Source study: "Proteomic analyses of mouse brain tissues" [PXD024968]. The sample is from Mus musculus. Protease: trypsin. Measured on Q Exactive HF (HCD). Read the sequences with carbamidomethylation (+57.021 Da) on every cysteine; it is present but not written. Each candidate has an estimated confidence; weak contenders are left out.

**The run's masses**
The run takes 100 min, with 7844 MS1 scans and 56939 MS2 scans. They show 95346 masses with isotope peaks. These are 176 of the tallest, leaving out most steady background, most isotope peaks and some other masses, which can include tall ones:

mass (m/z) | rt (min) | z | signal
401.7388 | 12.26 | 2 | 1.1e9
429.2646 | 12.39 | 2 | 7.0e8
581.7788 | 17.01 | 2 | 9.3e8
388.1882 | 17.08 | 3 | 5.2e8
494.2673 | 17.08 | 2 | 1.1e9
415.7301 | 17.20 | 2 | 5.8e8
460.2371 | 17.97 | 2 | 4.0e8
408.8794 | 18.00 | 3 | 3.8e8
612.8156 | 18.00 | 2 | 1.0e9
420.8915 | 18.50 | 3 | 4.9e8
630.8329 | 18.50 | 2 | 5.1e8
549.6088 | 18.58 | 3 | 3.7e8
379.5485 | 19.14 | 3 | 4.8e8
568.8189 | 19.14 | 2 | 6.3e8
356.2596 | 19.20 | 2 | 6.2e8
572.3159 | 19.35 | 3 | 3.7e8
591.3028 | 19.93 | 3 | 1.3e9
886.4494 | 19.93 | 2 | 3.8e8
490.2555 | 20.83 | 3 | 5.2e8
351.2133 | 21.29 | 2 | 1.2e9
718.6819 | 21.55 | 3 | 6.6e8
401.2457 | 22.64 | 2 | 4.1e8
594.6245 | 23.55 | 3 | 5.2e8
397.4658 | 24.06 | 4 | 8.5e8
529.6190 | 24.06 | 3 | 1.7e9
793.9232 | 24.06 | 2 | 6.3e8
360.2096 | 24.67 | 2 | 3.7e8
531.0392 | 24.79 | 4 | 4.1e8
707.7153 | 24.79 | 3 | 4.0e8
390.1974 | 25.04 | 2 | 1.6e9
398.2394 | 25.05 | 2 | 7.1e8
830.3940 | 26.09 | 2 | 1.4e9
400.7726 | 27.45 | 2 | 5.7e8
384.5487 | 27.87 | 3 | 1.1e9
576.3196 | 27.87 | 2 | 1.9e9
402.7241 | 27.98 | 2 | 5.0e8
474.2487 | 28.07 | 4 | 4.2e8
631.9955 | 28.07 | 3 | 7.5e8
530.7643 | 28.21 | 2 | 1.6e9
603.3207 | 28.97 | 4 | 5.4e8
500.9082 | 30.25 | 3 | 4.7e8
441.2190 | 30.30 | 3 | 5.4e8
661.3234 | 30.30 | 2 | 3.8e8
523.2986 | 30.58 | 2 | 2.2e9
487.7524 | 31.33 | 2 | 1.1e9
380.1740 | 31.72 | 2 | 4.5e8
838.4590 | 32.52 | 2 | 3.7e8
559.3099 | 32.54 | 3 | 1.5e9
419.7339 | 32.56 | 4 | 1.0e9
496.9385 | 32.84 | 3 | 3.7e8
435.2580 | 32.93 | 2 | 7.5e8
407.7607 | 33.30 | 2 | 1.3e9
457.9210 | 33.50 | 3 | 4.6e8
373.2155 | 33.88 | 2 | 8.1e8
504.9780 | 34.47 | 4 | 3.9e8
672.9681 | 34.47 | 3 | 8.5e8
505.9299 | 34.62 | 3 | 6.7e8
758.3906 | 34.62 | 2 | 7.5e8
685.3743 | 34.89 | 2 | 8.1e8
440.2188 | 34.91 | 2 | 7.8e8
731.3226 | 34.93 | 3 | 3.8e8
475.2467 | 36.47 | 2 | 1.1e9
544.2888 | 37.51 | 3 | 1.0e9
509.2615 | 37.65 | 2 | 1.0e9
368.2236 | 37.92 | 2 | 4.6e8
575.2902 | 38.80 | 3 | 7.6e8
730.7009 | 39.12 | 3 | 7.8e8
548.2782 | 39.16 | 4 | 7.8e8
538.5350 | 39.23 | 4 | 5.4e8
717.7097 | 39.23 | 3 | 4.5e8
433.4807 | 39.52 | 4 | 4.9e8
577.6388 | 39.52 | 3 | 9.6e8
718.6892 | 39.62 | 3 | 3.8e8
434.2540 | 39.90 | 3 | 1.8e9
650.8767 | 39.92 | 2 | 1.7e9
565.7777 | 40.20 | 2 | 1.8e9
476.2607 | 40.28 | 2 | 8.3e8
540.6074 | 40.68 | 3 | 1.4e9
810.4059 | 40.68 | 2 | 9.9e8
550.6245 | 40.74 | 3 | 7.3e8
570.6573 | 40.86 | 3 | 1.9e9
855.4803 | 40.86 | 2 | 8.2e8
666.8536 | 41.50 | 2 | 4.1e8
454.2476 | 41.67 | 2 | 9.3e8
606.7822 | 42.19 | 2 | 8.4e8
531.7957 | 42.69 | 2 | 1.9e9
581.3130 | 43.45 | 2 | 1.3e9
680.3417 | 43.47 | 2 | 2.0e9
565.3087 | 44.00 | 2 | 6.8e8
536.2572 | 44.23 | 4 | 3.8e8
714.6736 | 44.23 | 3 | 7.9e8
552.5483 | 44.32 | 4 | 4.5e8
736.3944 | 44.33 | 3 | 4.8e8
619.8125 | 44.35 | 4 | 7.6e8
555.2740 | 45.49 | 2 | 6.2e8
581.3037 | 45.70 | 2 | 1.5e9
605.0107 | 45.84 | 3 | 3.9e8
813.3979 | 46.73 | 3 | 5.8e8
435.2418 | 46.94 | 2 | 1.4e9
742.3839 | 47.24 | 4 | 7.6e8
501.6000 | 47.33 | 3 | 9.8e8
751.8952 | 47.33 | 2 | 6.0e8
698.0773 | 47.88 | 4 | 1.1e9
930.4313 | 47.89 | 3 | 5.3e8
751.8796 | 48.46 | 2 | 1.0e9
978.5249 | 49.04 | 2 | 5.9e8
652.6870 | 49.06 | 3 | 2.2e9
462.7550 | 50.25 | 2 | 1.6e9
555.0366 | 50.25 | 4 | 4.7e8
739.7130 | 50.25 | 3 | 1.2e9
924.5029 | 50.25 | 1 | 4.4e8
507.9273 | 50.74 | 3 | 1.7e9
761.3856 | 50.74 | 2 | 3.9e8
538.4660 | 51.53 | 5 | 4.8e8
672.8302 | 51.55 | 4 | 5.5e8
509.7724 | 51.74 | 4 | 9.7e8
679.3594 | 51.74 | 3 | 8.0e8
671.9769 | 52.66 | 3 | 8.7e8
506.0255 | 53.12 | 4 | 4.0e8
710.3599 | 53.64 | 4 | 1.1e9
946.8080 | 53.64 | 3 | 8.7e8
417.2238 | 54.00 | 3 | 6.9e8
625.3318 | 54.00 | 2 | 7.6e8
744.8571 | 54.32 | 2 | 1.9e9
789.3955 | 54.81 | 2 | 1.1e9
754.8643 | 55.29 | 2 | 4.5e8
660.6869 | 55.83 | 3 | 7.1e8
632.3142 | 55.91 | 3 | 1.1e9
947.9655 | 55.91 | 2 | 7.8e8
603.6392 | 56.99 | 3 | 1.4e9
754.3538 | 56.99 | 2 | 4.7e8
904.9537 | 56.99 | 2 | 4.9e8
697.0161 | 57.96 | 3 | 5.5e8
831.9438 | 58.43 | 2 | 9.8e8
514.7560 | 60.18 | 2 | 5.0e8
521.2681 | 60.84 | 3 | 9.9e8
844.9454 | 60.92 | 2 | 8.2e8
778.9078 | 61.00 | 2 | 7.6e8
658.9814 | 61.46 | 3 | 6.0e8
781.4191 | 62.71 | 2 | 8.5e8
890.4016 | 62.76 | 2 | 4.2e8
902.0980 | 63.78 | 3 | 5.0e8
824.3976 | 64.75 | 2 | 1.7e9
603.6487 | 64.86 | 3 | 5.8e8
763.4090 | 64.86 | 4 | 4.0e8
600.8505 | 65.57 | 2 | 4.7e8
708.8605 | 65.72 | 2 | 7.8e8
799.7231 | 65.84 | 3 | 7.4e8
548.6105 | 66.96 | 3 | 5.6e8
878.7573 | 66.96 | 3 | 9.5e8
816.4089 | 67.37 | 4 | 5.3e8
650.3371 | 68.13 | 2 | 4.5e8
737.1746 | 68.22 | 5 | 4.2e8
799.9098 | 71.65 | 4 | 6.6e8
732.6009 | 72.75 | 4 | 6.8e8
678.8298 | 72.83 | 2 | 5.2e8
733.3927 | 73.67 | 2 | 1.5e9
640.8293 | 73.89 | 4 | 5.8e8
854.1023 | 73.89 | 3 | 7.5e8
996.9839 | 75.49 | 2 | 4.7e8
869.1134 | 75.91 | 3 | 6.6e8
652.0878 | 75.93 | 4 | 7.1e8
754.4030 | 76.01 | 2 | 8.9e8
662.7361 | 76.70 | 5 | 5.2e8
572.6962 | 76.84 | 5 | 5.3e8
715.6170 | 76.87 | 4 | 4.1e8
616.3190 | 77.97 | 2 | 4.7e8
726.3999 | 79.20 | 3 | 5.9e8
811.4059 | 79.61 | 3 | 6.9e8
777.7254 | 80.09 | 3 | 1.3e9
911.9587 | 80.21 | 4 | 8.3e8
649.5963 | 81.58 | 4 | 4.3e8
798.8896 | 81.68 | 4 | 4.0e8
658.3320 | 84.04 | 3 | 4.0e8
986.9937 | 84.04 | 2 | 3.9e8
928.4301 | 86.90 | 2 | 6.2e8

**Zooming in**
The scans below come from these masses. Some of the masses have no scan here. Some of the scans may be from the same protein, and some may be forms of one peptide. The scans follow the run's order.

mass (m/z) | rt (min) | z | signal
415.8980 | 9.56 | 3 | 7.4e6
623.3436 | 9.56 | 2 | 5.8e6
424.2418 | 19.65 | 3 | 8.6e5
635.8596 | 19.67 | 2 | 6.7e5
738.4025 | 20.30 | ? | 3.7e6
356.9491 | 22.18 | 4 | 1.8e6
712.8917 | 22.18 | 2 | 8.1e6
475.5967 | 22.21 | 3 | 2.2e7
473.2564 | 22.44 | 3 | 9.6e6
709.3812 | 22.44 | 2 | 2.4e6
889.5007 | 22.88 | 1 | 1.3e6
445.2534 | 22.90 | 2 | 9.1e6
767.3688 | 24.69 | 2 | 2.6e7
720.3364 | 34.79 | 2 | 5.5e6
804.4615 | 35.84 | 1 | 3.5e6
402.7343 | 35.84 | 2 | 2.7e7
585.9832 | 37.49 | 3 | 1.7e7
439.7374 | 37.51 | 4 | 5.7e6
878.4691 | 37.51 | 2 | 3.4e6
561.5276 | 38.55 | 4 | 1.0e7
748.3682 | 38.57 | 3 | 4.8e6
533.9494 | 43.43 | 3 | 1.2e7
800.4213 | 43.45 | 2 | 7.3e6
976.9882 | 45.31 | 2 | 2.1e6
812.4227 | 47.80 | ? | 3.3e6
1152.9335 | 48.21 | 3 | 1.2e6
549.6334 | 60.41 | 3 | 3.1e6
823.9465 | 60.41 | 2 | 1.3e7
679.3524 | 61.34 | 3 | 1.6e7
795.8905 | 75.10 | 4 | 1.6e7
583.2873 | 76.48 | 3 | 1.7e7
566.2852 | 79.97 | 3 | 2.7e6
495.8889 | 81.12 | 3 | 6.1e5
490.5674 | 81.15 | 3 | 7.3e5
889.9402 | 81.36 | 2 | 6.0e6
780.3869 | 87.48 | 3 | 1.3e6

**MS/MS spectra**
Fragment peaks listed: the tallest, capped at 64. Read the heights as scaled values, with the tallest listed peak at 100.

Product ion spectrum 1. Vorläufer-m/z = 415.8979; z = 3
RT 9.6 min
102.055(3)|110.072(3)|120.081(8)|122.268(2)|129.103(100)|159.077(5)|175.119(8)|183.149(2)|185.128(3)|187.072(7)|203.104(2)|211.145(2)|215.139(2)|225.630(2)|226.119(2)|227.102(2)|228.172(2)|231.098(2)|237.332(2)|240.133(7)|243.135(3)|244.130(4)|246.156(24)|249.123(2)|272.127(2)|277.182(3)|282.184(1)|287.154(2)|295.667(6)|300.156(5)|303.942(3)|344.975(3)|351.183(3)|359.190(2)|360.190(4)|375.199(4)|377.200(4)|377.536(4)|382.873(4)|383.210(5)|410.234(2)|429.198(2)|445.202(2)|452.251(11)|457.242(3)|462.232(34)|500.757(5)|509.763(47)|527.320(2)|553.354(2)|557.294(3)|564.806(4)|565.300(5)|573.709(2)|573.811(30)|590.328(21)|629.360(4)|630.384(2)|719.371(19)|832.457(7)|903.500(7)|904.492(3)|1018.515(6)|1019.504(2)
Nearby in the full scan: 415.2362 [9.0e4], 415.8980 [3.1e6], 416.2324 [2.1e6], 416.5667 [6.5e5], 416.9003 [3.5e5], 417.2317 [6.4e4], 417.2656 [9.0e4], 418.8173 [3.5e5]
Peak labels:
- 175.119: y1
- 246.156: y2
- 375.199: y3
- 462.232: y4
- 590.328: y5
- 295.667: y5^2+
- 719.371: y6
- 360.190: y6^2+
- 832.457: y7
- 903.500: y8
- 452.251: y8^2+
- 1018.515: y9
- 509.763: y9^2+
- 573.811: y10^2+
- 228.172: b2
- 527.320: b5
- 445.202: y4-17
- 287.154: y5-17^2+
- 351.183: y6-18^2+
- 500.757: y9-18^2+
- 564.806: y10-18^2+
- 565.300: y10-17^2+
- 211.145: b2-17
- 159.077: DA-28 internal
- 185.128: AL internal
- 187.072: DA internal
- 215.139: LE-28 internal
- 243.135: LE internal
- 244.130: KD internal
- 300.156: DAL internal
- 429.198: DALE internal
- 102.055: imm E
Proposed sequence: VKDALEKSEAR
ID confidence: very high
Competing matches: -
Protein: Myosin-7 (Myh7, Q91Z83) (or a close relative)

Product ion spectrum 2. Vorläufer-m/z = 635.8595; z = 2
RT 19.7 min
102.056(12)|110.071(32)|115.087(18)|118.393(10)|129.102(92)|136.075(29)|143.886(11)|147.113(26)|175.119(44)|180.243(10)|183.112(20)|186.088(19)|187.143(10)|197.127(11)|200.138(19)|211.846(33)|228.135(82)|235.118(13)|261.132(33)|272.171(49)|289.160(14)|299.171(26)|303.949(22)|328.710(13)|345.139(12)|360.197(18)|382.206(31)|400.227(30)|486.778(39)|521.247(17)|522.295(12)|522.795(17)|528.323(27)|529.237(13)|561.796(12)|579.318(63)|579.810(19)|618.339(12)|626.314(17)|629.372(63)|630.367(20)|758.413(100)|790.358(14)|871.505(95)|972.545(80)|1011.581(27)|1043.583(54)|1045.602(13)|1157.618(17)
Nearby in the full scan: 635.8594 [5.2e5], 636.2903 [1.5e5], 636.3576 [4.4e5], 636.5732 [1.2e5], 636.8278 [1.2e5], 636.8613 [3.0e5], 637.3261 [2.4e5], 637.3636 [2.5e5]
Peak labels:
- 175.119: y1
- 272.171: y2
- 528.323: y4
- 629.372: y5
- 758.413: y6
- 972.545: y8
- 486.778: y8^2+
- 1043.583: y9
- 522.295: y9^2+
- 1157.618: y10
- 579.318: y10^2+
- 228.135: b2
- 299.171: b3
- 382.206: b4-18
- 200.138: a2
- 186.088: NA internal
- 102.056: imm E
Proposed sequence: INATLETKQPR
ID confidence: very high
Competing matches: -
Protein: Myosin-7 (Myh7, Q91Z83) (or a close relative)

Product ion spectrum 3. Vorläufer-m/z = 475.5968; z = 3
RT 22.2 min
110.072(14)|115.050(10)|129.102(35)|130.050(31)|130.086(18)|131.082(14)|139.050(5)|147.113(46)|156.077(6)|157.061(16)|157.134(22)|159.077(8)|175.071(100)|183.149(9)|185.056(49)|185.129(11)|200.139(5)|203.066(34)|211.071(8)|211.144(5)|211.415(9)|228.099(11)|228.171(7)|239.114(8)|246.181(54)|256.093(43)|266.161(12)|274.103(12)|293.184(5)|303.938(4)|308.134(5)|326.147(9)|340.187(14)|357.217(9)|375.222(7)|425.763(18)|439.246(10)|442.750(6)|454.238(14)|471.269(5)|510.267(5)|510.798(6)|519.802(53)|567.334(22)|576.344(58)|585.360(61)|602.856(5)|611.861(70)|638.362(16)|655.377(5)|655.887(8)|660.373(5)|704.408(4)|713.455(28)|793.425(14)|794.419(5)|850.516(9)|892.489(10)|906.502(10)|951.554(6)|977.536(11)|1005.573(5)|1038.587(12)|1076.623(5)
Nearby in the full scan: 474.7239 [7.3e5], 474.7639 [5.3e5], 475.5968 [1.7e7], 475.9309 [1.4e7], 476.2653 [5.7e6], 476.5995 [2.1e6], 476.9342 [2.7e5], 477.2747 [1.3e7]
Peak labels:
- 147.113: y1
- 246.181: y2
- 375.222: y3
- 585.360: y5
- 293.184: y5^2+
- 713.455: y6
- 850.516: y7
- 425.763: y7^2+
- 951.554: y8
- 1038.587: y9
- 519.802: y9^2+
- 576.344: y10^2+
- 611.861: y11^2+
- 655.377: y12^2+
- 203.066: b2
- 274.103: b3
- 129.102: y1-18
- 130.086: y1-17
- 228.171: y2-18
- 357.217: y3-18
- 510.798: y9-18^2+
- 567.334: y10-18^2+
- 602.856: y11-18^2+
- 185.056: b2-18
- 256.093: b3-18
- 175.071: a2
- 131.082: SA-28 internal
- 157.134: AL-28 internal
- 159.077: SA internal
- 183.149: PI-28 internal
- 185.129: AL internal
- 211.144: PI internal
- 239.114: TH internal
- 266.161: HK internal
- 308.134: STH-18 internal
- 326.147: STH internal
- 340.187: PIE internal
- 454.238: STHK internal
- 110.072: imm H
Proposed sequence: DSALSTHKPIEVK
ID confidence: very high
Competing matches: -
Protein: Isoform 2 of LIM domain-binding protein 3 (Ldb3, Q9JKS4-2) (or a close relative)

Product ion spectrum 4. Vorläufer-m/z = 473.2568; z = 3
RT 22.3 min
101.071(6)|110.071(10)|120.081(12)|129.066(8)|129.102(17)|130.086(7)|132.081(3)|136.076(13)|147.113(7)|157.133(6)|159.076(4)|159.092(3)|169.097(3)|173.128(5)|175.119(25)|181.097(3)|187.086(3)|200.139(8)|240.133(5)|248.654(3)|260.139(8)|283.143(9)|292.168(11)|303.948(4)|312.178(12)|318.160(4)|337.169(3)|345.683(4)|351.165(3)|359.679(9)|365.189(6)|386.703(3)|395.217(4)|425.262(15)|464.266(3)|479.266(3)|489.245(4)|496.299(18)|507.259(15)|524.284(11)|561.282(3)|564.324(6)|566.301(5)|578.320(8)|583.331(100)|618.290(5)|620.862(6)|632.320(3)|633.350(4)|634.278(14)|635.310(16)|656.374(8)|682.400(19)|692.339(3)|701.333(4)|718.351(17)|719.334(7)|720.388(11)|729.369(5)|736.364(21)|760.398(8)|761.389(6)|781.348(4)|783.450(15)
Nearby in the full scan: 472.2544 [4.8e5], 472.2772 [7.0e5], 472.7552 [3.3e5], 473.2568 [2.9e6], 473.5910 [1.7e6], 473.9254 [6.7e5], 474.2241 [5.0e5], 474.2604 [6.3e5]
Peak labels:
- 175.119: y1
- 312.178: y2
- 425.262: y3
- 496.299: y4
- 248.654: y4^2+
- 583.331: y5
- 292.168: y5^2+
- 682.400: y6
- 783.450: y7
- 507.259: b5
- 635.310: b6
- 318.160: b6^2+
- 736.364: b7
- 566.301: y5-17
- 169.097: b2-17
- 489.245: b5-18
- 618.290: b6-17
- 718.351: b7-18
- 719.334: b7-17
- 359.679: b7-18^2+
- 159.076: SA internal
- 101.071: imm Q
- 110.071: imm H
- 120.081: imm F
Proposed sequence: KGSSFQTVSALHR
ID confidence: very high
Competing matches: -
Protein: Myosin-7 (Myh7, Q91Z83) (or a close relative)

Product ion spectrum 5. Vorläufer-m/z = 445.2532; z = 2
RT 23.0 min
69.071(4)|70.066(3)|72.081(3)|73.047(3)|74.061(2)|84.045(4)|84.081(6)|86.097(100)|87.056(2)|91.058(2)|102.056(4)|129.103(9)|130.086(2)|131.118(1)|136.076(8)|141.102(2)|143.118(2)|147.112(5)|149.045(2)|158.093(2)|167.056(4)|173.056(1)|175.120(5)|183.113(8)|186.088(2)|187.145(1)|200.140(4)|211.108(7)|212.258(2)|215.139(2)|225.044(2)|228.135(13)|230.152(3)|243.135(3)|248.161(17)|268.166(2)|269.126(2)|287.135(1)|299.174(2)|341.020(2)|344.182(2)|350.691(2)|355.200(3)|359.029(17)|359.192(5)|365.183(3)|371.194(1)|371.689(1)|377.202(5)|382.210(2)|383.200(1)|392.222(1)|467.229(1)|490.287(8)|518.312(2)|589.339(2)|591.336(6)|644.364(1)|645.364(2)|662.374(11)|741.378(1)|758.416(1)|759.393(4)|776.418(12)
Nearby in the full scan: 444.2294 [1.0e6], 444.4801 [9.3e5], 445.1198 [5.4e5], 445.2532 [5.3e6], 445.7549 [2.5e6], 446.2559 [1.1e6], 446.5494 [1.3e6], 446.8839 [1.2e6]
Compared with scan 2, the neutral mass is about 381.21 Da lighter. Shared peaks include scan 2's b2 and b3. Shifted by that mass: that scan's y4 to 147.112 (y1 here), y5 to 248.161 (y2 here), y6 to 377.202 (y3 here), y8 to 591.336 (y5 here), y9 to 662.374 (y6 here).
Peak labels:
- 147.112: y1
- 248.161: y2
- 377.202: y3
- 490.287: y4
- 591.336: y5
- 662.374: y6
- 776.418: y7
- 228.135: b2
- 299.174: b3
- 129.103: y1-18
- 130.086: y1-17
- 230.152: y2-18
- 359.192: y3-18
- 644.364: y6-18
- 759.393: y7-17
- 211.108: b2-17
- 382.210: b4-18
- 200.140: a2
- 158.093: NA-28 internal
- 186.088: NA internal
- 187.145: TL-28 internal
- 215.139: TL internal
- 243.135: LE internal
- 269.126: NAT-18 internal
- 287.135: NAT internal
- 344.182: TLE internal
- 74.061: imm T
- 84.045: imm E-18
- 84.081: imm K-17
- 86.097: imm L/I
- 87.056: imm N
- 102.056: imm E
Proposed sequence: INATLETK
ID confidence: very high
Competing matches: -
Protein: Myosin-7 (Myh7, Q91Z83) (or a close relative)

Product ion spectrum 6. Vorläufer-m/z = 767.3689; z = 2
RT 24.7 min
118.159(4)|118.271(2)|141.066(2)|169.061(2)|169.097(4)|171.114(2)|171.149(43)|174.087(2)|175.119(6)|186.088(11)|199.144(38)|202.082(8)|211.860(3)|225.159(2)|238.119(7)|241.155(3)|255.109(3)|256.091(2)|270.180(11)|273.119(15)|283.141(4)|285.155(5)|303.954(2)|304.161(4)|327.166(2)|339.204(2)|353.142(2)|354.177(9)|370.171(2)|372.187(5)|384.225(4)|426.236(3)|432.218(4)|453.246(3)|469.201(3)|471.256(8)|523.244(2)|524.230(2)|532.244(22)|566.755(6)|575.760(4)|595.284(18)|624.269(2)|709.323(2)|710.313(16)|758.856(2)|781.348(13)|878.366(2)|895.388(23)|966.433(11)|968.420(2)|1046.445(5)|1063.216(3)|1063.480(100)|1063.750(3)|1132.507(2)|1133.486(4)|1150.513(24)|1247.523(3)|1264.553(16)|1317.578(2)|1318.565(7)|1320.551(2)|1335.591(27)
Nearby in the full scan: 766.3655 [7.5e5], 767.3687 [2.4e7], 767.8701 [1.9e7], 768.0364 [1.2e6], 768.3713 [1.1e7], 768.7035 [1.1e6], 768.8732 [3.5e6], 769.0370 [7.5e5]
Peak labels:
- 175.119: y1
- 304.161: y2
- 432.218: y3
- 595.284: y4
- 710.313: y5
- 781.348: y6
- 895.388: y7
- 966.433: y8
- 1063.480: y9
- 532.244: y9^2+
- 1150.513: y10
- 575.760: y10^2+
- 1264.553: y11
- 1335.591: y12
- 199.144: b2
- 270.180: b3
- 384.225: b4
- 471.256: b5
- 878.366: y7-17
- 1046.445: y9-17
- 1132.507: y10-18
- 1133.486: y10-17
- 566.755: y10-18^2+
- 1247.523: y11-17
- 624.269: y11-17^2+
- 1317.578: y12-18
- 1318.565: y12-17
- 709.323: y13-17^2+
- 453.246: b5-18
- 171.149: a2
- 758.856: precursor-17^2+
- 169.097: PA internal
- 171.114: VA internal
- 174.087: NS-28 internal
- 186.088: AN internal
- 202.082: NS internal
- 255.109: ANS-18 internal
- 273.119: ANS internal
- 283.141: PAN internal
- 285.155: VAN internal
- 354.177: PANA internal
- 370.171: ANSP internal
- 372.187: VANS internal
- 469.201: PANAD internal
Proposed sequence: VVANSPANADYQER
ID confidence: very high
Competing matches: -
Protein: Isoform 2 of LIM domain-binding protein 3 (Ldb3, Q9JKS4-2) (or a close relative)

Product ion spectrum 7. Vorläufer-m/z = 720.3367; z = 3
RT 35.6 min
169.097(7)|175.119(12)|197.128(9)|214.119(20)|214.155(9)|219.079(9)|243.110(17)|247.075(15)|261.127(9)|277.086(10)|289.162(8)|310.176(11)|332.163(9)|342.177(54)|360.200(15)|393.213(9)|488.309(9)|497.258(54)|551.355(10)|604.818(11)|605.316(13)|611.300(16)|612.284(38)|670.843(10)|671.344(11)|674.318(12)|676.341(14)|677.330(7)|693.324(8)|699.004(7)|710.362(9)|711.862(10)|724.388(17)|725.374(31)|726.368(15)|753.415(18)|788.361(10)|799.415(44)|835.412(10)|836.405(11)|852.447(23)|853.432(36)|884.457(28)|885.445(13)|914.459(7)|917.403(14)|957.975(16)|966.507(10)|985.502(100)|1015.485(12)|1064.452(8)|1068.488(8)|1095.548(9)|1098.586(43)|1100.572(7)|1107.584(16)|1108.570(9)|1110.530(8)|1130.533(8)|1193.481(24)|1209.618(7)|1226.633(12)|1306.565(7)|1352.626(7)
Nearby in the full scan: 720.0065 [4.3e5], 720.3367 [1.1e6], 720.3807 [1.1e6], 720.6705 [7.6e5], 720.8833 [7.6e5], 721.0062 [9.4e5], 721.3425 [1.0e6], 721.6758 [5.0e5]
Peak labels:
- 175.119: y1
- 289.162: y2
- 360.200: y3
- 497.258: y4
- 612.284: y5
- 725.374: y6
- 853.432: y7
- 966.507: y8
- 1095.548: y9
- 674.318: b6
- 788.361: b7
- 917.403: b8
- 1193.481: b10
- 1306.565: b11
- 835.412: y7-18
- 836.405: y7-17
- 699.004: precursor-64^3+
Proposed sequence: KMEGDLNEM[+15.9949]EIQLS[+27.9949]HANR
ID confidence: high
Competing matches: -
Protein: Myosin-7 (Myh7, Q91Z83)

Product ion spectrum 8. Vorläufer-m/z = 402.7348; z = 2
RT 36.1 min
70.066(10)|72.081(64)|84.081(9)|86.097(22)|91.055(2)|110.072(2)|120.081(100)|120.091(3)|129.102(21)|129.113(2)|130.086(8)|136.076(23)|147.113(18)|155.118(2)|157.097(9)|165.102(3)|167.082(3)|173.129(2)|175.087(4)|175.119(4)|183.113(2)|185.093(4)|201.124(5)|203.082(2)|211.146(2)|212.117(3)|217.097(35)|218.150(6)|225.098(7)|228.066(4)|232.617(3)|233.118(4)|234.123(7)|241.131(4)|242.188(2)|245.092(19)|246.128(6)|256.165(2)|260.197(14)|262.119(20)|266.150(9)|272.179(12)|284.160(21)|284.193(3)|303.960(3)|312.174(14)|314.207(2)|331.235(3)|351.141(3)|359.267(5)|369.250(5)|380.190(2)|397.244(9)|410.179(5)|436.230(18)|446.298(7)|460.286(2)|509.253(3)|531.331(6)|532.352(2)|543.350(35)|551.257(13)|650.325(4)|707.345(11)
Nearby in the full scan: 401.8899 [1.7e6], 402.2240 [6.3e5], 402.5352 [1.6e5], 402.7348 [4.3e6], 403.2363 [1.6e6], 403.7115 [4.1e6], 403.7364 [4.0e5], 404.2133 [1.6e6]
Peak labels:
- 147.113: y1
- 260.197: y2
- 359.267: y3
- 446.298: y4
- 543.350: y5
- 272.179: y5^2+
- 262.119: b2
- 129.102: y1-18
- 130.086: y1-17
- 242.188: y2-18
- 245.092: b2-17
- 234.123: a2
- 157.097: PS-28 internal
- 167.082: PS-18 internal
- 185.093: PS internal
- 266.150: PSV-18 internal
- 284.160: PSV internal
- 397.244: PSVL internal
- 70.066: imm P
- 72.081: imm V
- 84.081: imm K-17
- 86.097: imm L/I
- 120.081: imm F
Proposed sequence: FNPSVLK
ID confidence: very high
Competing matches: -
Protein: Isoform 2 of LIM domain-binding protein 3 (Ldb3, Q9JKS4-2) (or a close relative)

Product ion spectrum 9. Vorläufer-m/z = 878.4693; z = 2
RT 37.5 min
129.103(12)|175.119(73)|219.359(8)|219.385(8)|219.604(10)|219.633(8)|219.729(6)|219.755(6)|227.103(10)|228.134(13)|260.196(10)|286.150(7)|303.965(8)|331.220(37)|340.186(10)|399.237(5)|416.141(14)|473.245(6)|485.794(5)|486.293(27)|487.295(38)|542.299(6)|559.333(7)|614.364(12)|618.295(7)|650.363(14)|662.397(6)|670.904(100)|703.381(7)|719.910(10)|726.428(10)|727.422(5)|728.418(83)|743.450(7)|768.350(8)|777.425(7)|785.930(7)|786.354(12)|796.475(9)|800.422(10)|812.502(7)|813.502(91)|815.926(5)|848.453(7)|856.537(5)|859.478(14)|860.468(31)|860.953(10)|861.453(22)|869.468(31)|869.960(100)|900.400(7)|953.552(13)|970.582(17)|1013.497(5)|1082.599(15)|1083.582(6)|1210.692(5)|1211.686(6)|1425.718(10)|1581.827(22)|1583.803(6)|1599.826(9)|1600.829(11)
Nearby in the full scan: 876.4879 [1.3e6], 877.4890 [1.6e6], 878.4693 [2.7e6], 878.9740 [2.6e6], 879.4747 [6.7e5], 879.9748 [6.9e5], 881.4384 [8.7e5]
Peak labels:
- 175.119: y1
- 331.220: y2
- 559.333: y4
- 743.450: y6
- 856.537: y7
- 970.582: y8
- 485.794: y8^2+
- 614.364: y10^2+
- 670.904: y11^2+
- 728.418: y12^2+
- 785.930: y13^2+
- 416.141: b4
- 786.354: b7
- 900.400: b8
- 1013.497: b9
- 1425.718: b13
- 1581.827: b14
- 542.299: y4-17
- 726.428: y6-17
- 953.552: y8-17
- 1082.599: y9-17
- 1210.692: y10-17
- 662.397: y11-17^2+
- 719.910: y12-17^2+
- 777.425: y13-17^2+
- 768.350: b7-18
- 869.468: precursor-18^2+
- 869.960: precursor-17^2+
- 228.134: NI internal
- 286.150: ER internal
- 1211.686: y10-17 13C
Proposed sequence: ANDDLKENIAIVERR
ID confidence: very high
Competing matches: -
Protein: Myosin-7 (Myh7, Q91Z83) (or a close relative)

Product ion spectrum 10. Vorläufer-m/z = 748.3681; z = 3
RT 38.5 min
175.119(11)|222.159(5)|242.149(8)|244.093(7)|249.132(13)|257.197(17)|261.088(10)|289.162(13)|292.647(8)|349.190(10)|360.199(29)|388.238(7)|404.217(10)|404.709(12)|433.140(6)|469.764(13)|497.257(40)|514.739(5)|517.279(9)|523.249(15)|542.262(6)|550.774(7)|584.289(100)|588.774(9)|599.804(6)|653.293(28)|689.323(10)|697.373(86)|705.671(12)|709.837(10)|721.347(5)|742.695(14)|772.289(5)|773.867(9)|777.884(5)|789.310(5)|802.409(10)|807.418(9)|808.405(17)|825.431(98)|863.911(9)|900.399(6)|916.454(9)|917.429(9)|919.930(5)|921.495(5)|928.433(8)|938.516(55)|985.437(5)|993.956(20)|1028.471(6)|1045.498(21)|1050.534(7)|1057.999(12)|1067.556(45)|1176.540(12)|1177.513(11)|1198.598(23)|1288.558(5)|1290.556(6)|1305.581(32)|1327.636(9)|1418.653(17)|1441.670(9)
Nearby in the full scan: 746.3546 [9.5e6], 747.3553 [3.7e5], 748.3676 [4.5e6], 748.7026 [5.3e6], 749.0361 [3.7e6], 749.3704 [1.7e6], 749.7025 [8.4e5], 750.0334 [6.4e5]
Against scan 7, this peptide measures about 84.09 Da heavier. Shared peaks include scan 7's y1, y2, y3 and y4.
Peak labels:
- 175.119: y1
- 289.162: y2
- 360.199: y3
- 497.257: y4
- 249.132: y4^2+
- 584.289: y5
- 292.647: y5^2+
- 697.373: y6
- 349.190: y6^2+
- 825.431: y7
- 938.516: y8
- 469.764: y8^2+
- 1067.556: y9
- 1198.598: y10
- 599.804: y10^2+
- 1327.636: y11
- 1441.670: y12
- 721.347: y12^2+
- 777.884: y13^2+
- 863.911: y15^2+
- 928.433: y16^2+
- 993.956: y17^2+
- 1057.999: y18^2+
- 705.671: y18^3+
- 257.197: b2
- 388.238: b3
- 517.279: b4
- 689.323: b6
- 802.409: b7
- 916.454: b8
- 1045.498: b9
- 523.249: b9^2+
- 1176.540: b10
- 588.774: b10^2+
- 1305.581: b11
- 653.293: b11^2+
- 1418.653: b12
- 709.837: b12^2+
- 773.867: b13^2+
- 807.418: y7-18
- 808.405: y7-17
- 404.217: y7-18^2+
- 404.709: y7-17^2+
- 921.495: y8-17
- 1050.534: y9-17
- 919.930: y16-17^2+
- 985.437: y17-17^2+
- 1028.471: b9-17
- 514.739: b9-17^2+
- 1288.558: b11-17
- 742.695: precursor-17^3+
- 242.149: IQ internal
- 244.093: NE internal
- 261.088: ME internal
- 433.140: MEGD internal
Proposed sequence: KKMEGDLNEMEIQLSHANR
ID confidence: very high
Competing matches: -
Protein: Myosin-7 (Myh7, Q91Z83)

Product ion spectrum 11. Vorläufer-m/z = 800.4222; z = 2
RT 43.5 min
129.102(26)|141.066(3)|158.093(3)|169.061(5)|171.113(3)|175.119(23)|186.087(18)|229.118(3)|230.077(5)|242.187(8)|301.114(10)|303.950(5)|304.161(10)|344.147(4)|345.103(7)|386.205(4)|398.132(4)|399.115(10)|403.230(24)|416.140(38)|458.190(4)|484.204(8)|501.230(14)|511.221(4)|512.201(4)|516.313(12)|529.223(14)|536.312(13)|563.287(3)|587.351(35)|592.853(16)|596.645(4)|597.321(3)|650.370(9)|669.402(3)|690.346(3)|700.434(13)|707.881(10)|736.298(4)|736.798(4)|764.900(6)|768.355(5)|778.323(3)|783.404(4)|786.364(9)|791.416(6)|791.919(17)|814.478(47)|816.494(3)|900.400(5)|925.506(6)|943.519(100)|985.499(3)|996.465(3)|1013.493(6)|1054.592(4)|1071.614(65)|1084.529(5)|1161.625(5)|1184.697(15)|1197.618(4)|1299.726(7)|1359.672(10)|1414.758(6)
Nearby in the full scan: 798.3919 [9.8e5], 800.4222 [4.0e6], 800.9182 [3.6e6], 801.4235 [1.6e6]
Compared with scan 9, the neutral mass is about 156.09 Da lighter. Recurring here: that scan's b4, b7, b8, b9 and y1. Moved by the same mass, divided by the ion's charge: scan 9's y4 to 403.230 (y3 here), y6 to 587.351 (y5 here), y7 to 700.434 (y6 here), y8 to 814.478 (y7 here), y10^2+ to 536.312 (y9^2+ here).
Peak labels:
- 175.119: y1
- 304.161: y2
- 403.230: y3
- 516.313: y4
- 587.351: y5
- 700.434: y6
- 814.478: y7
- 943.519: y8
- 1071.614: y9
- 536.312: y9^2+
- 1184.697: y10
- 592.853: y10^2+
- 1299.726: y11
- 650.370: y11^2+
- 1414.758: y12
- 707.881: y12^2+
- 764.900: y13^2+
- 186.087: b2
- 301.114: b3
- 416.140: b4
- 529.223: b5
- 786.364: b7
- 900.400: b8
- 1013.493: b9
- 1084.529: b10
- 1197.618: b11
- 386.205: y3-17
- 925.506: y8-18
- 1054.592: y9-17
- 169.061: b2-17
- 398.132: b4-18
- 399.115: b4-17
- 512.201: b5-17
- 768.355: b7-18
- 996.465: b9-17
- 158.093: a2
- 501.230: a5
- 985.499: a9
- 791.416: precursor-18^2+
- 229.118: DL internal
- 230.077: ND internal
- 242.187: LK internal
- 344.147: DDL internal
- 345.103: NDD internal
- 458.190: NDDL internal
Proposed sequence: ANDDLKENIAIVER
ID confidence: very high
Competing matches: -
Protein: Myosin-7 (Myh7, Q91Z83) (or a close relative)

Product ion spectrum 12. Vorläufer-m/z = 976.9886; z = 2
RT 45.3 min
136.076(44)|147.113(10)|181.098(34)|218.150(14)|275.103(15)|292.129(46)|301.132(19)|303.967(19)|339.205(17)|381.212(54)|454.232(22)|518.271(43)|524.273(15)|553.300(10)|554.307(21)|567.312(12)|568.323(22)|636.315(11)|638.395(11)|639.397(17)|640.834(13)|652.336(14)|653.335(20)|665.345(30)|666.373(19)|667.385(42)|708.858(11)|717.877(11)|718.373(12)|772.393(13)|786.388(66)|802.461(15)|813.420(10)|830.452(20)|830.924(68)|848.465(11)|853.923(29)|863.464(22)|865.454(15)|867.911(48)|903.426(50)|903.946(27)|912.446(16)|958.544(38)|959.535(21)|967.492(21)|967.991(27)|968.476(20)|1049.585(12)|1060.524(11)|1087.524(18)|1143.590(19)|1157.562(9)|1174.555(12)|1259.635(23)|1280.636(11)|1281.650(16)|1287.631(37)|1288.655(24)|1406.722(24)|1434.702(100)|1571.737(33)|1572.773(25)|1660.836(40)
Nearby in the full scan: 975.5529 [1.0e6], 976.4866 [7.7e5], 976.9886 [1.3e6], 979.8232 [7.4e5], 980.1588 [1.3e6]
Peak labels: -
Proposed sequence: none found

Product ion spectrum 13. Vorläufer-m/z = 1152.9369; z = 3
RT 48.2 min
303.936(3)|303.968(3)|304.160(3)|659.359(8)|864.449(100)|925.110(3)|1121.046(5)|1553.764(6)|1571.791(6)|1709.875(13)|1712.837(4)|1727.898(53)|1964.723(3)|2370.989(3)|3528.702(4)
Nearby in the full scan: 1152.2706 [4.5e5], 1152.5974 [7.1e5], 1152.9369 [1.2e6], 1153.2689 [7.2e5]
Peak labels: -
Proposed sequence: unknown

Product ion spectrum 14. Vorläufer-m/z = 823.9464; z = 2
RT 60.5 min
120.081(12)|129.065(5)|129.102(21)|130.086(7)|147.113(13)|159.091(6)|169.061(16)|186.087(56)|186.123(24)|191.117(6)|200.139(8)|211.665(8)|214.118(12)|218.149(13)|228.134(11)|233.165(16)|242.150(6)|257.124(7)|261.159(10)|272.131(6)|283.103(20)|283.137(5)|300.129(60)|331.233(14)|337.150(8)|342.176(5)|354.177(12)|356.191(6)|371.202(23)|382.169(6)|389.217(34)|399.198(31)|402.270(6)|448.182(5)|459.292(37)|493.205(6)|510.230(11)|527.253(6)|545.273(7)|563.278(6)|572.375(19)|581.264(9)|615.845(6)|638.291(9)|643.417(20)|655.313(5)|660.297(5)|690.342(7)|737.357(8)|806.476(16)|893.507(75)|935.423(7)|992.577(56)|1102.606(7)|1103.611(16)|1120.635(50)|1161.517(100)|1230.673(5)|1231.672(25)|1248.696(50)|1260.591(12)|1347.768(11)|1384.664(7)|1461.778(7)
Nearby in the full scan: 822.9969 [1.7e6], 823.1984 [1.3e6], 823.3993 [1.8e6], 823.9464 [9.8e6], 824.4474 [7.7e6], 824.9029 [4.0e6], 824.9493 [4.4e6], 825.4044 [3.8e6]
Peak labels:
- 147.113: y1
- 218.149: y2
- 331.233: y3
- 402.270: y4
- 459.292: y5
- 572.375: y6
- 643.417: y7
- 806.476: y8
- 893.507: y9
- 992.577: y10
- 1120.635: y11
- 1248.696: y12
- 1347.768: y13
- 186.087: b2
- 300.129: b3
- 399.198: b4
- 527.253: b5
- 655.313: b6
- 129.102: y1-18
- 130.086: y1-17
- 200.139: y2-18
- 1103.611: y11-17
- 1230.673: y12-18
- 1231.672: y12-17
- 615.845: y12-18^2+
- 169.061: b2-17
- 283.103: b3-17
- 382.169: b4-17
- 510.230: b5-17
- 638.291: b6-17
- 737.357: b7-17
- 272.131: a3
- 371.202: a4
- 129.065: GA internal
- 186.123: NV-28 internal
- 214.118: NV internal
- 228.134: VQ internal
- 242.150: AIG internal
- 257.124: QQ internal
- 342.176: QNV internal
- 356.191: VQQ internal
Proposed sequence: GQNVQQVSYAIGALAK
ID confidence: very high
Competing matches: -
Protein: Myosin-7 (Myh7, Q91Z83)
Likely interfering peptide: FIQVPENMSIEEGR (2+), giving b2 261.159, b3 389.217, y6 690.342, y8 935.423, y10 1161.517, y11 1260.591

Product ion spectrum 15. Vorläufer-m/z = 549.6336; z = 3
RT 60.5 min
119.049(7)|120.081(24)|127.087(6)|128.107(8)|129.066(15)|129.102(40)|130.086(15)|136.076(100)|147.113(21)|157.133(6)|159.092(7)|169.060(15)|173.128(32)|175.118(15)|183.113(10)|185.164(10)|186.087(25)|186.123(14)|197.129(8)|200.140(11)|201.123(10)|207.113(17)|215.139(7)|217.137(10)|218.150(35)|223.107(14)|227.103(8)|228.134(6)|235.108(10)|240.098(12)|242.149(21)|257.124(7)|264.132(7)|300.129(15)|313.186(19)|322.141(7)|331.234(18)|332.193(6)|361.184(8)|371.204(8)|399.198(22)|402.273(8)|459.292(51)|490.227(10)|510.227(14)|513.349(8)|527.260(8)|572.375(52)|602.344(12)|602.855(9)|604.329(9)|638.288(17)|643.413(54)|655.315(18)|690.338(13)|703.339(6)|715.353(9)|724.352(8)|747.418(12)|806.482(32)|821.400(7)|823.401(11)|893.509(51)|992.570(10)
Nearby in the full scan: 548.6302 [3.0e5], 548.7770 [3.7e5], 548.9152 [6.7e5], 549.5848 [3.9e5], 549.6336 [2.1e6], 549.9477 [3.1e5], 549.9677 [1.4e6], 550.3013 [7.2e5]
The same neutral mass as scan 14, at another charge and at about the same time. Recurring here: that scan's y3, y4, y5, y6, y7, y8, y9 and y10.
Peak labels:
- 147.113: y1
- 218.150: y2
- 331.234: y3
- 402.273: y4
- 459.292: y5
- 572.375: y6
- 643.413: y7
- 806.482: y8
- 893.509: y9
- 992.570: y10
- 186.087: b2
- 300.129: b3
- 399.198: b4
- 527.260: b5
- 655.315: b6
- 129.102: y1-18
- 130.086: y1-17
- 200.140: y2-18
- 201.123: y2-17
- 169.060: b2-17
- 510.227: b5-17
- 638.288: b6-17
- 823.401: b8-18
- 371.204: a4
- 129.066: GA internal
- 207.113: YA-28 internal
- 228.134: VQ internal
- 235.108: YA internal
- 242.149: AIG internal
- 257.124: QQ internal
- 313.186: AIGA internal
- 322.141: SYA internal
- 136.076: imm Y
Proposed sequence: GQNVQQVSYAIGALAK
ID confidence: very high
Competing matches: -
Protein: Myosin-7 (Myh7, Q91Z83)

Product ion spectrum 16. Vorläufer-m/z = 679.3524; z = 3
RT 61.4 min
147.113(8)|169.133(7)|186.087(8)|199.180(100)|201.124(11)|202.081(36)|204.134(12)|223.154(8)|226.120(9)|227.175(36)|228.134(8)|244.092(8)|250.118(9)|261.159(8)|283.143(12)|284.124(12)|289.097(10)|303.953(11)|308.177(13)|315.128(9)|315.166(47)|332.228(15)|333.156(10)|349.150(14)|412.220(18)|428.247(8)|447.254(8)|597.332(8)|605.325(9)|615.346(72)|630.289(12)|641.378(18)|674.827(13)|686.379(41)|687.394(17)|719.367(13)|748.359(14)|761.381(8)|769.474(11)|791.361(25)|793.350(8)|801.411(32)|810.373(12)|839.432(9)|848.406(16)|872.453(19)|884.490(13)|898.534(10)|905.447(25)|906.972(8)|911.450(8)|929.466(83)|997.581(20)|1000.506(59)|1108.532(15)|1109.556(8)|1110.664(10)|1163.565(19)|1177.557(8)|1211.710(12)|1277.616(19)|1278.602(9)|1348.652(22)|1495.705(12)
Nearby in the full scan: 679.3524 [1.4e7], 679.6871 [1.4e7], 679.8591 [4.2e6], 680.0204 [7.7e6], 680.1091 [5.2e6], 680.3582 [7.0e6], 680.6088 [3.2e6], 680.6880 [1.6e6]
Peak labels:
- 147.113: y1
- 204.134: y2
- 332.228: y3
- 447.254: y4
- 615.346: y6
- 308.177: y6^2+
- 686.379: y7
- 801.411: y8
- 872.453: y9
- 929.466: y10
- 1000.506: y11
- 1163.565: y12
- 1277.616: y13
- 1348.652: y14
- 674.827: y14^2+
- 1495.705: y15
- 748.359: y15^2+
- 905.447: y18^2+
- 227.175: b2
- 428.247: b4
- 597.332: y6-18
- 911.450: y10-18
- 199.180: a2
- 186.087: AN internal
- 201.124: LS internal
- 202.081: SN internal
- 228.134: NL internal
- 244.092: GAD internal
- 261.159: LF internal
- 284.124: DAP internal
- 315.128: AGAD internal
- 333.156: FAN internal
- 349.150: ANY internal
- 412.220: PADK internal
Proposed sequence: LLSNLFANYAGADAPADKGK
ID confidence: very high
Competing matches: -
Protein: Myosin-7 (Myh7, Q91Z83)
Likely interfering peptide: EKGADFLVTEVENGGSLGSK (3+), giving b3 315.166, y7 605.325, y8 719.367, b7 761.381, y9 848.406

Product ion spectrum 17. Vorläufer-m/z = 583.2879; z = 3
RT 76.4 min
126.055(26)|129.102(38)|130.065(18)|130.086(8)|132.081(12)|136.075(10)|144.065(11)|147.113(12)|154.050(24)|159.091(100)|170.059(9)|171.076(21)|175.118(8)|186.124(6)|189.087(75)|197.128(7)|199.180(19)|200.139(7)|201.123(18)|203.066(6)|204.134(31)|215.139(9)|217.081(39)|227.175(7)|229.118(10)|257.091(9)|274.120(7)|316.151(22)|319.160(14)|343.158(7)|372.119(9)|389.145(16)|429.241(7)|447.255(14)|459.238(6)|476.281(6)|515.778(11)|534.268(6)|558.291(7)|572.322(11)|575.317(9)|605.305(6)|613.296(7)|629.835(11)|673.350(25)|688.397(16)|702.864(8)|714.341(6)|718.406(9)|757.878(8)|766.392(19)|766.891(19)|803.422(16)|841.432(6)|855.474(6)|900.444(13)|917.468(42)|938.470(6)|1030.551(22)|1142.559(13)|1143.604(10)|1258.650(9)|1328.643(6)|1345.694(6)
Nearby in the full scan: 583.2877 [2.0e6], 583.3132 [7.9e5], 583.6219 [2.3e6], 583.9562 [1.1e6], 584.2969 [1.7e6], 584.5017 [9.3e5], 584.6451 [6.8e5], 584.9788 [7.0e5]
Peak labels:
- 147.113: y1
- 204.134: y2
- 319.160: y3
- 447.255: y4
- 575.317: y5
- 688.397: y6
- 803.422: y7
- 917.468: y8
- 459.238: y8^2+
- 1030.551: y9
- 515.778: y9^2+
- 572.322: y10^2+
- 629.835: y11^2+
- 1345.694: y12
- 673.350: y12^2+
- 766.392: y13^2+
- 217.081: b2
- 129.102: y1-18
- 130.086: y1-17
- 186.124: y2-18
- 429.241: y4-18
- 558.291: y5-17
- 900.444: y8-17
- 757.878: y13-17^2+
- 189.087: a2
- 199.180: LL-28 internal
- 201.123: DL-28 internal
- 203.066: SD internal
- 227.175: LL internal
- 229.118: DL internal
- 274.120: WS internal
- 316.151: SDL internal
- 389.145: WSD internal
- 159.091: imm W
- 766.891: y13^2+ 13C
Proposed sequence: SEWSDLLNDLQKDGK
ID confidence: very high
Competing matches: -
Protein: ATP-dependent 6-phosphofructokinase, muscle type (Pfkm, P47857)

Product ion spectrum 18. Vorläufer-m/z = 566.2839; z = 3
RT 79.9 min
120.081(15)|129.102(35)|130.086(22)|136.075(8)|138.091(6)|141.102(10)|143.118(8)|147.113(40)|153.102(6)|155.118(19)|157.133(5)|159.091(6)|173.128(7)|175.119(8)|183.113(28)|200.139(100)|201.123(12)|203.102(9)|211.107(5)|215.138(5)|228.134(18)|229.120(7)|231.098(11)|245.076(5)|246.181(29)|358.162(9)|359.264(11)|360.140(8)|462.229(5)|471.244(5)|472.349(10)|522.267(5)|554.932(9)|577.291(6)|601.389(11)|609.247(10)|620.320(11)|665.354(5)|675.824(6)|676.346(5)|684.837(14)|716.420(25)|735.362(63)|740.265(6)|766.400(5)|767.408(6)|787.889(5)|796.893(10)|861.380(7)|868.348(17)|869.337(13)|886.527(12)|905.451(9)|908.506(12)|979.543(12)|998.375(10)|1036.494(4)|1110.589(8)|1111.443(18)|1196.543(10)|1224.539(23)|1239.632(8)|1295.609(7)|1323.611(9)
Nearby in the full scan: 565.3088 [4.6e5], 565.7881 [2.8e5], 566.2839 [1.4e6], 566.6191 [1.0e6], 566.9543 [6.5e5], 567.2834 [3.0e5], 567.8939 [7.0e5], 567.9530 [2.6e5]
Peak labels: -
Proposed sequence: no reliable match

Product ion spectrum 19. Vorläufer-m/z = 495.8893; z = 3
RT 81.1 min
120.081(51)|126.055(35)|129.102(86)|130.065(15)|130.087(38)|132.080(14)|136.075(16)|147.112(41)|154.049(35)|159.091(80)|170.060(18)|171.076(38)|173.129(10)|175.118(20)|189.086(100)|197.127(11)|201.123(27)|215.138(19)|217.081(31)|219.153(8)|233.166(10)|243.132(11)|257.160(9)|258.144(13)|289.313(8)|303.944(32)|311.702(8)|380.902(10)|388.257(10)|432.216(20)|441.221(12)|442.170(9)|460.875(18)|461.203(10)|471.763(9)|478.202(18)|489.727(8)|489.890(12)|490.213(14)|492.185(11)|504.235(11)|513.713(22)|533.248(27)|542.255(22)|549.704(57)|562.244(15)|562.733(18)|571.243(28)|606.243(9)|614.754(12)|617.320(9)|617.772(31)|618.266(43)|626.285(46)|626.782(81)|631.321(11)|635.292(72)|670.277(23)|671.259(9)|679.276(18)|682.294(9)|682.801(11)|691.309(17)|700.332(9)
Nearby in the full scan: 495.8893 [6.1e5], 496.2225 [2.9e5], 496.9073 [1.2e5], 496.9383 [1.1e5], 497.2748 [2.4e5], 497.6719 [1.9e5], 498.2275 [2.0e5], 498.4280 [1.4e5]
Peak labels:
- 147.112: y1
- 388.257: y3
- 441.221: y7^2+
- 542.255: y9^2+
- 635.292: y10^2+
- 217.081: b2
- 129.102: y1-18
- 130.087: y1-17
- 257.160: y2-18
- 258.144: y2-17
- 432.216: y7-18^2+
- 489.727: y8-18^2+
- 533.248: y9-18^2+
- 626.285: y10-18^2+
- 626.782: y10-17^2+
- 691.309: y11-17^2+
- 189.086: a2
- 489.890: precursor-18^3+
- 490.213: precursor-17^3+
- 159.091: imm W
Proposed sequence: SEWSDLLNDLQK + a potassium ion in place of a proton (+37.956 Da) (site open)
ID confidence: very low
Competing matches: -
Protein: ATP-dependent 6-phosphofructokinase, muscle type (Pfkm, P47857), if the peptide is right

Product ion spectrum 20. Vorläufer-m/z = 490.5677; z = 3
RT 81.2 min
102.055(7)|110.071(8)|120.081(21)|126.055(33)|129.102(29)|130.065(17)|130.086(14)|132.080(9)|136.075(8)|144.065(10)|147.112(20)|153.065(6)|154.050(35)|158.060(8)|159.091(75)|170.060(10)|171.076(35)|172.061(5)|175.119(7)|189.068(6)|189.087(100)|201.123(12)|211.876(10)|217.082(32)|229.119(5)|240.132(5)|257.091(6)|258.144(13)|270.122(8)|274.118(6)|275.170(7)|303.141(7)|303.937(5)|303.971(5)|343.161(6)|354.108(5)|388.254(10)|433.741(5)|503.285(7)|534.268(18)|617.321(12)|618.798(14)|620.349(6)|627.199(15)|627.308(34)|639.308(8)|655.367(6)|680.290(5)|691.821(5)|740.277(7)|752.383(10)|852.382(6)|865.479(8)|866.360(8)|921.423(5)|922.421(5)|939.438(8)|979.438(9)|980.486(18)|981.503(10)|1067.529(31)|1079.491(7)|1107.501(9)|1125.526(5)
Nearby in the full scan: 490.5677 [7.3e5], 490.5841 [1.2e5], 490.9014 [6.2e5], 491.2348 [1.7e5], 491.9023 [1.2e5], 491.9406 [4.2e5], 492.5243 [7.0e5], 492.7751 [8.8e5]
Against scan 17, the neutral mass is about 278.16 Da lighter. Recurring here: scan 17's b2 and y1. Shifted by that mass, divided by the ion's charge: that scan's y8 to 639.308 (y5 here), y9 to 752.383 (y6 here), y12 to 1067.529 (y9 here), y12^2+ to 534.268 (y9^2+ here), y13^2+ to 627.308 (y10^2+ here).
Peak labels:
- 147.112: y1
- 275.170: y2
- 388.254: y3
- 639.308: y5
- 752.383: y6
- 865.479: y7
- 980.486: y8
- 1067.529: y9
- 534.268: y9^2+
- 627.308: y10^2+
- 691.821: y11^2+
- 217.082: b2
- 129.102: y1-18
- 130.086: y1-17
- 258.144: y2-17
- 618.798: y10-17^2+
- 189.087: a2
- 201.123: DL-28 internal
- 229.119: DL internal
- 274.118: WS internal
- 102.055: imm E
- 159.091: imm W
Proposed sequence: SEWSDLLNDLQK with a sodium ion in place of a proton (+21.982 Da) (unlocalised)
ID confidence: high
Competing matches: -
Protein: ATP-dependent 6-phosphofructokinase, muscle type (Pfkm, P47857)

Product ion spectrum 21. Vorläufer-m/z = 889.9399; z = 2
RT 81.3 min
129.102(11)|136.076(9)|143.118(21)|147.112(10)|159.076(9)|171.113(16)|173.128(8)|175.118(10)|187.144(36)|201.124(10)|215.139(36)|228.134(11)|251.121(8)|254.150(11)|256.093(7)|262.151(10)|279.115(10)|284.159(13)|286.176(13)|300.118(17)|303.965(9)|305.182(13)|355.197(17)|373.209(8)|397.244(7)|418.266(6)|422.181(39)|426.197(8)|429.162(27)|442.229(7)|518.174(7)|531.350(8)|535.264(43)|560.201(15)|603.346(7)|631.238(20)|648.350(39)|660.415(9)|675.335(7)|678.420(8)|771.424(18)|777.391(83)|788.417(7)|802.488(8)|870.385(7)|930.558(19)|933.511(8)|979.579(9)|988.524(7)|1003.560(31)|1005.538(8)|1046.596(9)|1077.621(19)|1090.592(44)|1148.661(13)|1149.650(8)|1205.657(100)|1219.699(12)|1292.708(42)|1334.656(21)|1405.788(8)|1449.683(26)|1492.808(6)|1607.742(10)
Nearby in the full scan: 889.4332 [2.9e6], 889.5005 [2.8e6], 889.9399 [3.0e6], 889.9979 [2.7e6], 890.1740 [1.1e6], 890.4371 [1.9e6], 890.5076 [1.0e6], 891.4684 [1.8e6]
Peak labels:
- 147.112: y1
- 660.415: y5
- 802.488: y7
- 930.558: y9
- 1077.621: y10
- 1148.661: y11
- 1219.699: y12
- 300.118: b3
- 429.162: b4
- 560.201: b5
- 631.238: b6
- 129.102: y1-18
Proposed sequence: [+42.0106]-ADAEMAAFGAAAPFLRK
ID confidence: high
Competing matches: -
Protein: Myosin-7 (Myh7, Q91Z83)
Likely interfering peptide: GLGTDEDSLIEIICSR (2+), giving b2 171.113, y1 175.118, b3 228.134, y2 262.151, y3 422.181, y4 535.264, y5 648.350, y6 777.391, y8 1003.560, y9 1090.592, y11 1334.656, y12 1449.683

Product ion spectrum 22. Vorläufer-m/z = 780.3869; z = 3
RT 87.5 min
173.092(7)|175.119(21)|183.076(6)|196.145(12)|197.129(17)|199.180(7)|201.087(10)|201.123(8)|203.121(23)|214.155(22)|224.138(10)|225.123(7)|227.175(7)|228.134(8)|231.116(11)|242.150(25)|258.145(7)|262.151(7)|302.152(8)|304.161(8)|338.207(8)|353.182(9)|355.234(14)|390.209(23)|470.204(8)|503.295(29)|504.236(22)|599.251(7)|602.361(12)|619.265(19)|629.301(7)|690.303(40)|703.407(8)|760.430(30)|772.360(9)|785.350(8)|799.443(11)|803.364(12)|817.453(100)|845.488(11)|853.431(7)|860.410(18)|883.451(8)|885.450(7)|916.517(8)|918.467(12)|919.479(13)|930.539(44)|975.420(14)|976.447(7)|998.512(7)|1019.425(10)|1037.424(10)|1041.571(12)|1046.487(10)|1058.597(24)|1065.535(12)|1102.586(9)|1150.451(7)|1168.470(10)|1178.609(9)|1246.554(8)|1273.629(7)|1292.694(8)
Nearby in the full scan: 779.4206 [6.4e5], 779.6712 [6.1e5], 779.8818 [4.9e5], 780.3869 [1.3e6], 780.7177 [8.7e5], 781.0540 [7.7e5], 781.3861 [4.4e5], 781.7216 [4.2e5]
Peak labels:
- 175.119: y1
- 390.209: y4
- 503.295: y5
- 602.361: y6
- 703.407: y7
- 760.430: y8
- 817.453: y9
- 930.539: y10
- 1058.597: y11
- 201.087: b2
- 803.364: b7
- 1037.424: b9
- 1168.470: b10
- 799.443: y9-18
- 1041.571: y11-17
- 853.431: y17-17^2+
- 183.076: b2-18
- 470.204: b4-18
- 599.251: b5-18
- 785.350: b7-18
- 1150.451: b10-18
- 173.092: a2
- 201.123: TV internal
- 214.155: LQ-28 internal
- 228.134: LGG internal
- 242.150: LQ internal
- 258.145: GTV internal
- 355.234: LQL internal
Proposed sequence: EATWESVSM[+15.9949]MLQLGGTVIGSAR
ID confidence: high
Competing matches: -
Protein: ATP-dependent 6-phosphofructokinase, muscle type (Pfkm, P47857)

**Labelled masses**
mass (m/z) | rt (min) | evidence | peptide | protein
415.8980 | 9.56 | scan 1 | VKDALEKSEAR | Myh7 (or a close relative)
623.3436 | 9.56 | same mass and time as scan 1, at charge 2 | VKDALEKSEAR | Myh7 (or a close relative)
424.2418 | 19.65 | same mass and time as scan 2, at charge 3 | INATLETKQPR | Myh7 (or a close relative)
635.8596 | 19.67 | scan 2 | INATLETKQPR | Myh7 (or a close relative)
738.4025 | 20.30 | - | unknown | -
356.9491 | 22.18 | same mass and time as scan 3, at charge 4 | DSALSTHKPIEVK | Ldb3 (or a close relative)
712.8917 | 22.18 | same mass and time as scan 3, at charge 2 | DSALSTHKPIEVK | Ldb3 (or a close relative)
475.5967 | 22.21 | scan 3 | DSALSTHKPIEVK | Ldb3 (or a close relative)
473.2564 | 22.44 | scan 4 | KGSSFQTVSALHR | Myh7 (or a close relative)
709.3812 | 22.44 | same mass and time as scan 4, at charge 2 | KGSSFQTVSALHR | Myh7 (or a close relative)
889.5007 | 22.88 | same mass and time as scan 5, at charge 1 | INATLETK | Myh7 (or a close relative)
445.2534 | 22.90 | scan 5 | INATLETK | Myh7 (or a close relative)
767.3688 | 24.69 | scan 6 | VVANSPANADYQER | Ldb3 (or a close relative)
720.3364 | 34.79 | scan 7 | KMEGDLNEM[+15.9949]EIQLS[+27.9949]HANR | Myh7
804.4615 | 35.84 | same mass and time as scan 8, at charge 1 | FNPSVLK | Ldb3 (or a close relative)
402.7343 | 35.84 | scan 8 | FNPSVLK | Ldb3 (or a close relative)
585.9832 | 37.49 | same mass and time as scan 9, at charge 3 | ANDDLKENIAIVERR | Myh7 (or a close relative)
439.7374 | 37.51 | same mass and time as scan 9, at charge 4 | ANDDLKENIAIVERR | Myh7 (or a close relative)
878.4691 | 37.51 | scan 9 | ANDDLKENIAIVERR | Myh7 (or a close relative)
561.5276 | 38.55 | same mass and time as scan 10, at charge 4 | KKMEGDLNEMEIQLSHANR | Myh7
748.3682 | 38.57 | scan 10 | KKMEGDLNEMEIQLSHANR | Myh7
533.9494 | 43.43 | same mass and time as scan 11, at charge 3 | ANDDLKENIAIVER | Myh7 (or a close relative)
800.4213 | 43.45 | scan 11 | ANDDLKENIAIVER | Myh7 (or a close relative)
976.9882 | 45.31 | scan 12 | unknown | -
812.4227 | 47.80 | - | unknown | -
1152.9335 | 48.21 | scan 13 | unknown | -
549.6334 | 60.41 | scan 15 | GQNVQQVSYAIGALAK | Myh7
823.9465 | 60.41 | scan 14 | GQNVQQVSYAIGALAK | Myh7
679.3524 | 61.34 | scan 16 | LLSNLFANYAGADAPADKGK | Myh7
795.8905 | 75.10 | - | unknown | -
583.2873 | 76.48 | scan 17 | SEWSDLLNDLQKDGK | Pfkm
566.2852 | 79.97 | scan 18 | unknown | -
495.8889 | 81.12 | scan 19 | SEWSDLLNDLQK with a potassium ion in place of a proton (+37.956 Da); the site is not settled (only a guess) | Pfkm, if the peptide is right
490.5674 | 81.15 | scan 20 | SEWSDLLNDLQK + a sodium ion in place of a proton (+21.982 Da) (site open) | Pfkm
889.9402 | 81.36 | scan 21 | [+42.0106]-ADAEMAAFGAAAPFLRK | Myh7
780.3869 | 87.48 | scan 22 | EATWESVSM[+15.9949]MLQLGGTVIGSAR | Pfkm

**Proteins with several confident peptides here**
- Scans 1, 2, 4, 5, 7, 9, 10, 11, 14, 15, 16 and 21: 11 peptides of Myosin-7 (Myh7, Q91Z83). These scans cover residues 2-18, 414-429, 443-453, 616-635, 640-652, 859-869, 1616-1634 and 1663-1677 of its 1935 residues. 6 of the peptides could also come from a close relative.
- Scans 3, 6 and 8: 3 peptides of Isoform 2 of LIM domain-binding protein 3 (Ldb3, Q9JKS4-2). These scans cover residues 108-141 of its 684 residues. Each could also come from a close relative.
- Scans 17, 20 and 22: 3 peptides of ATP-dependent 6-phosphofructokinase, muscle type (Pfkm, P47857). These scans cover residues 67-88 and 130-144 of its 780 residues. Scan 19 may belong here too.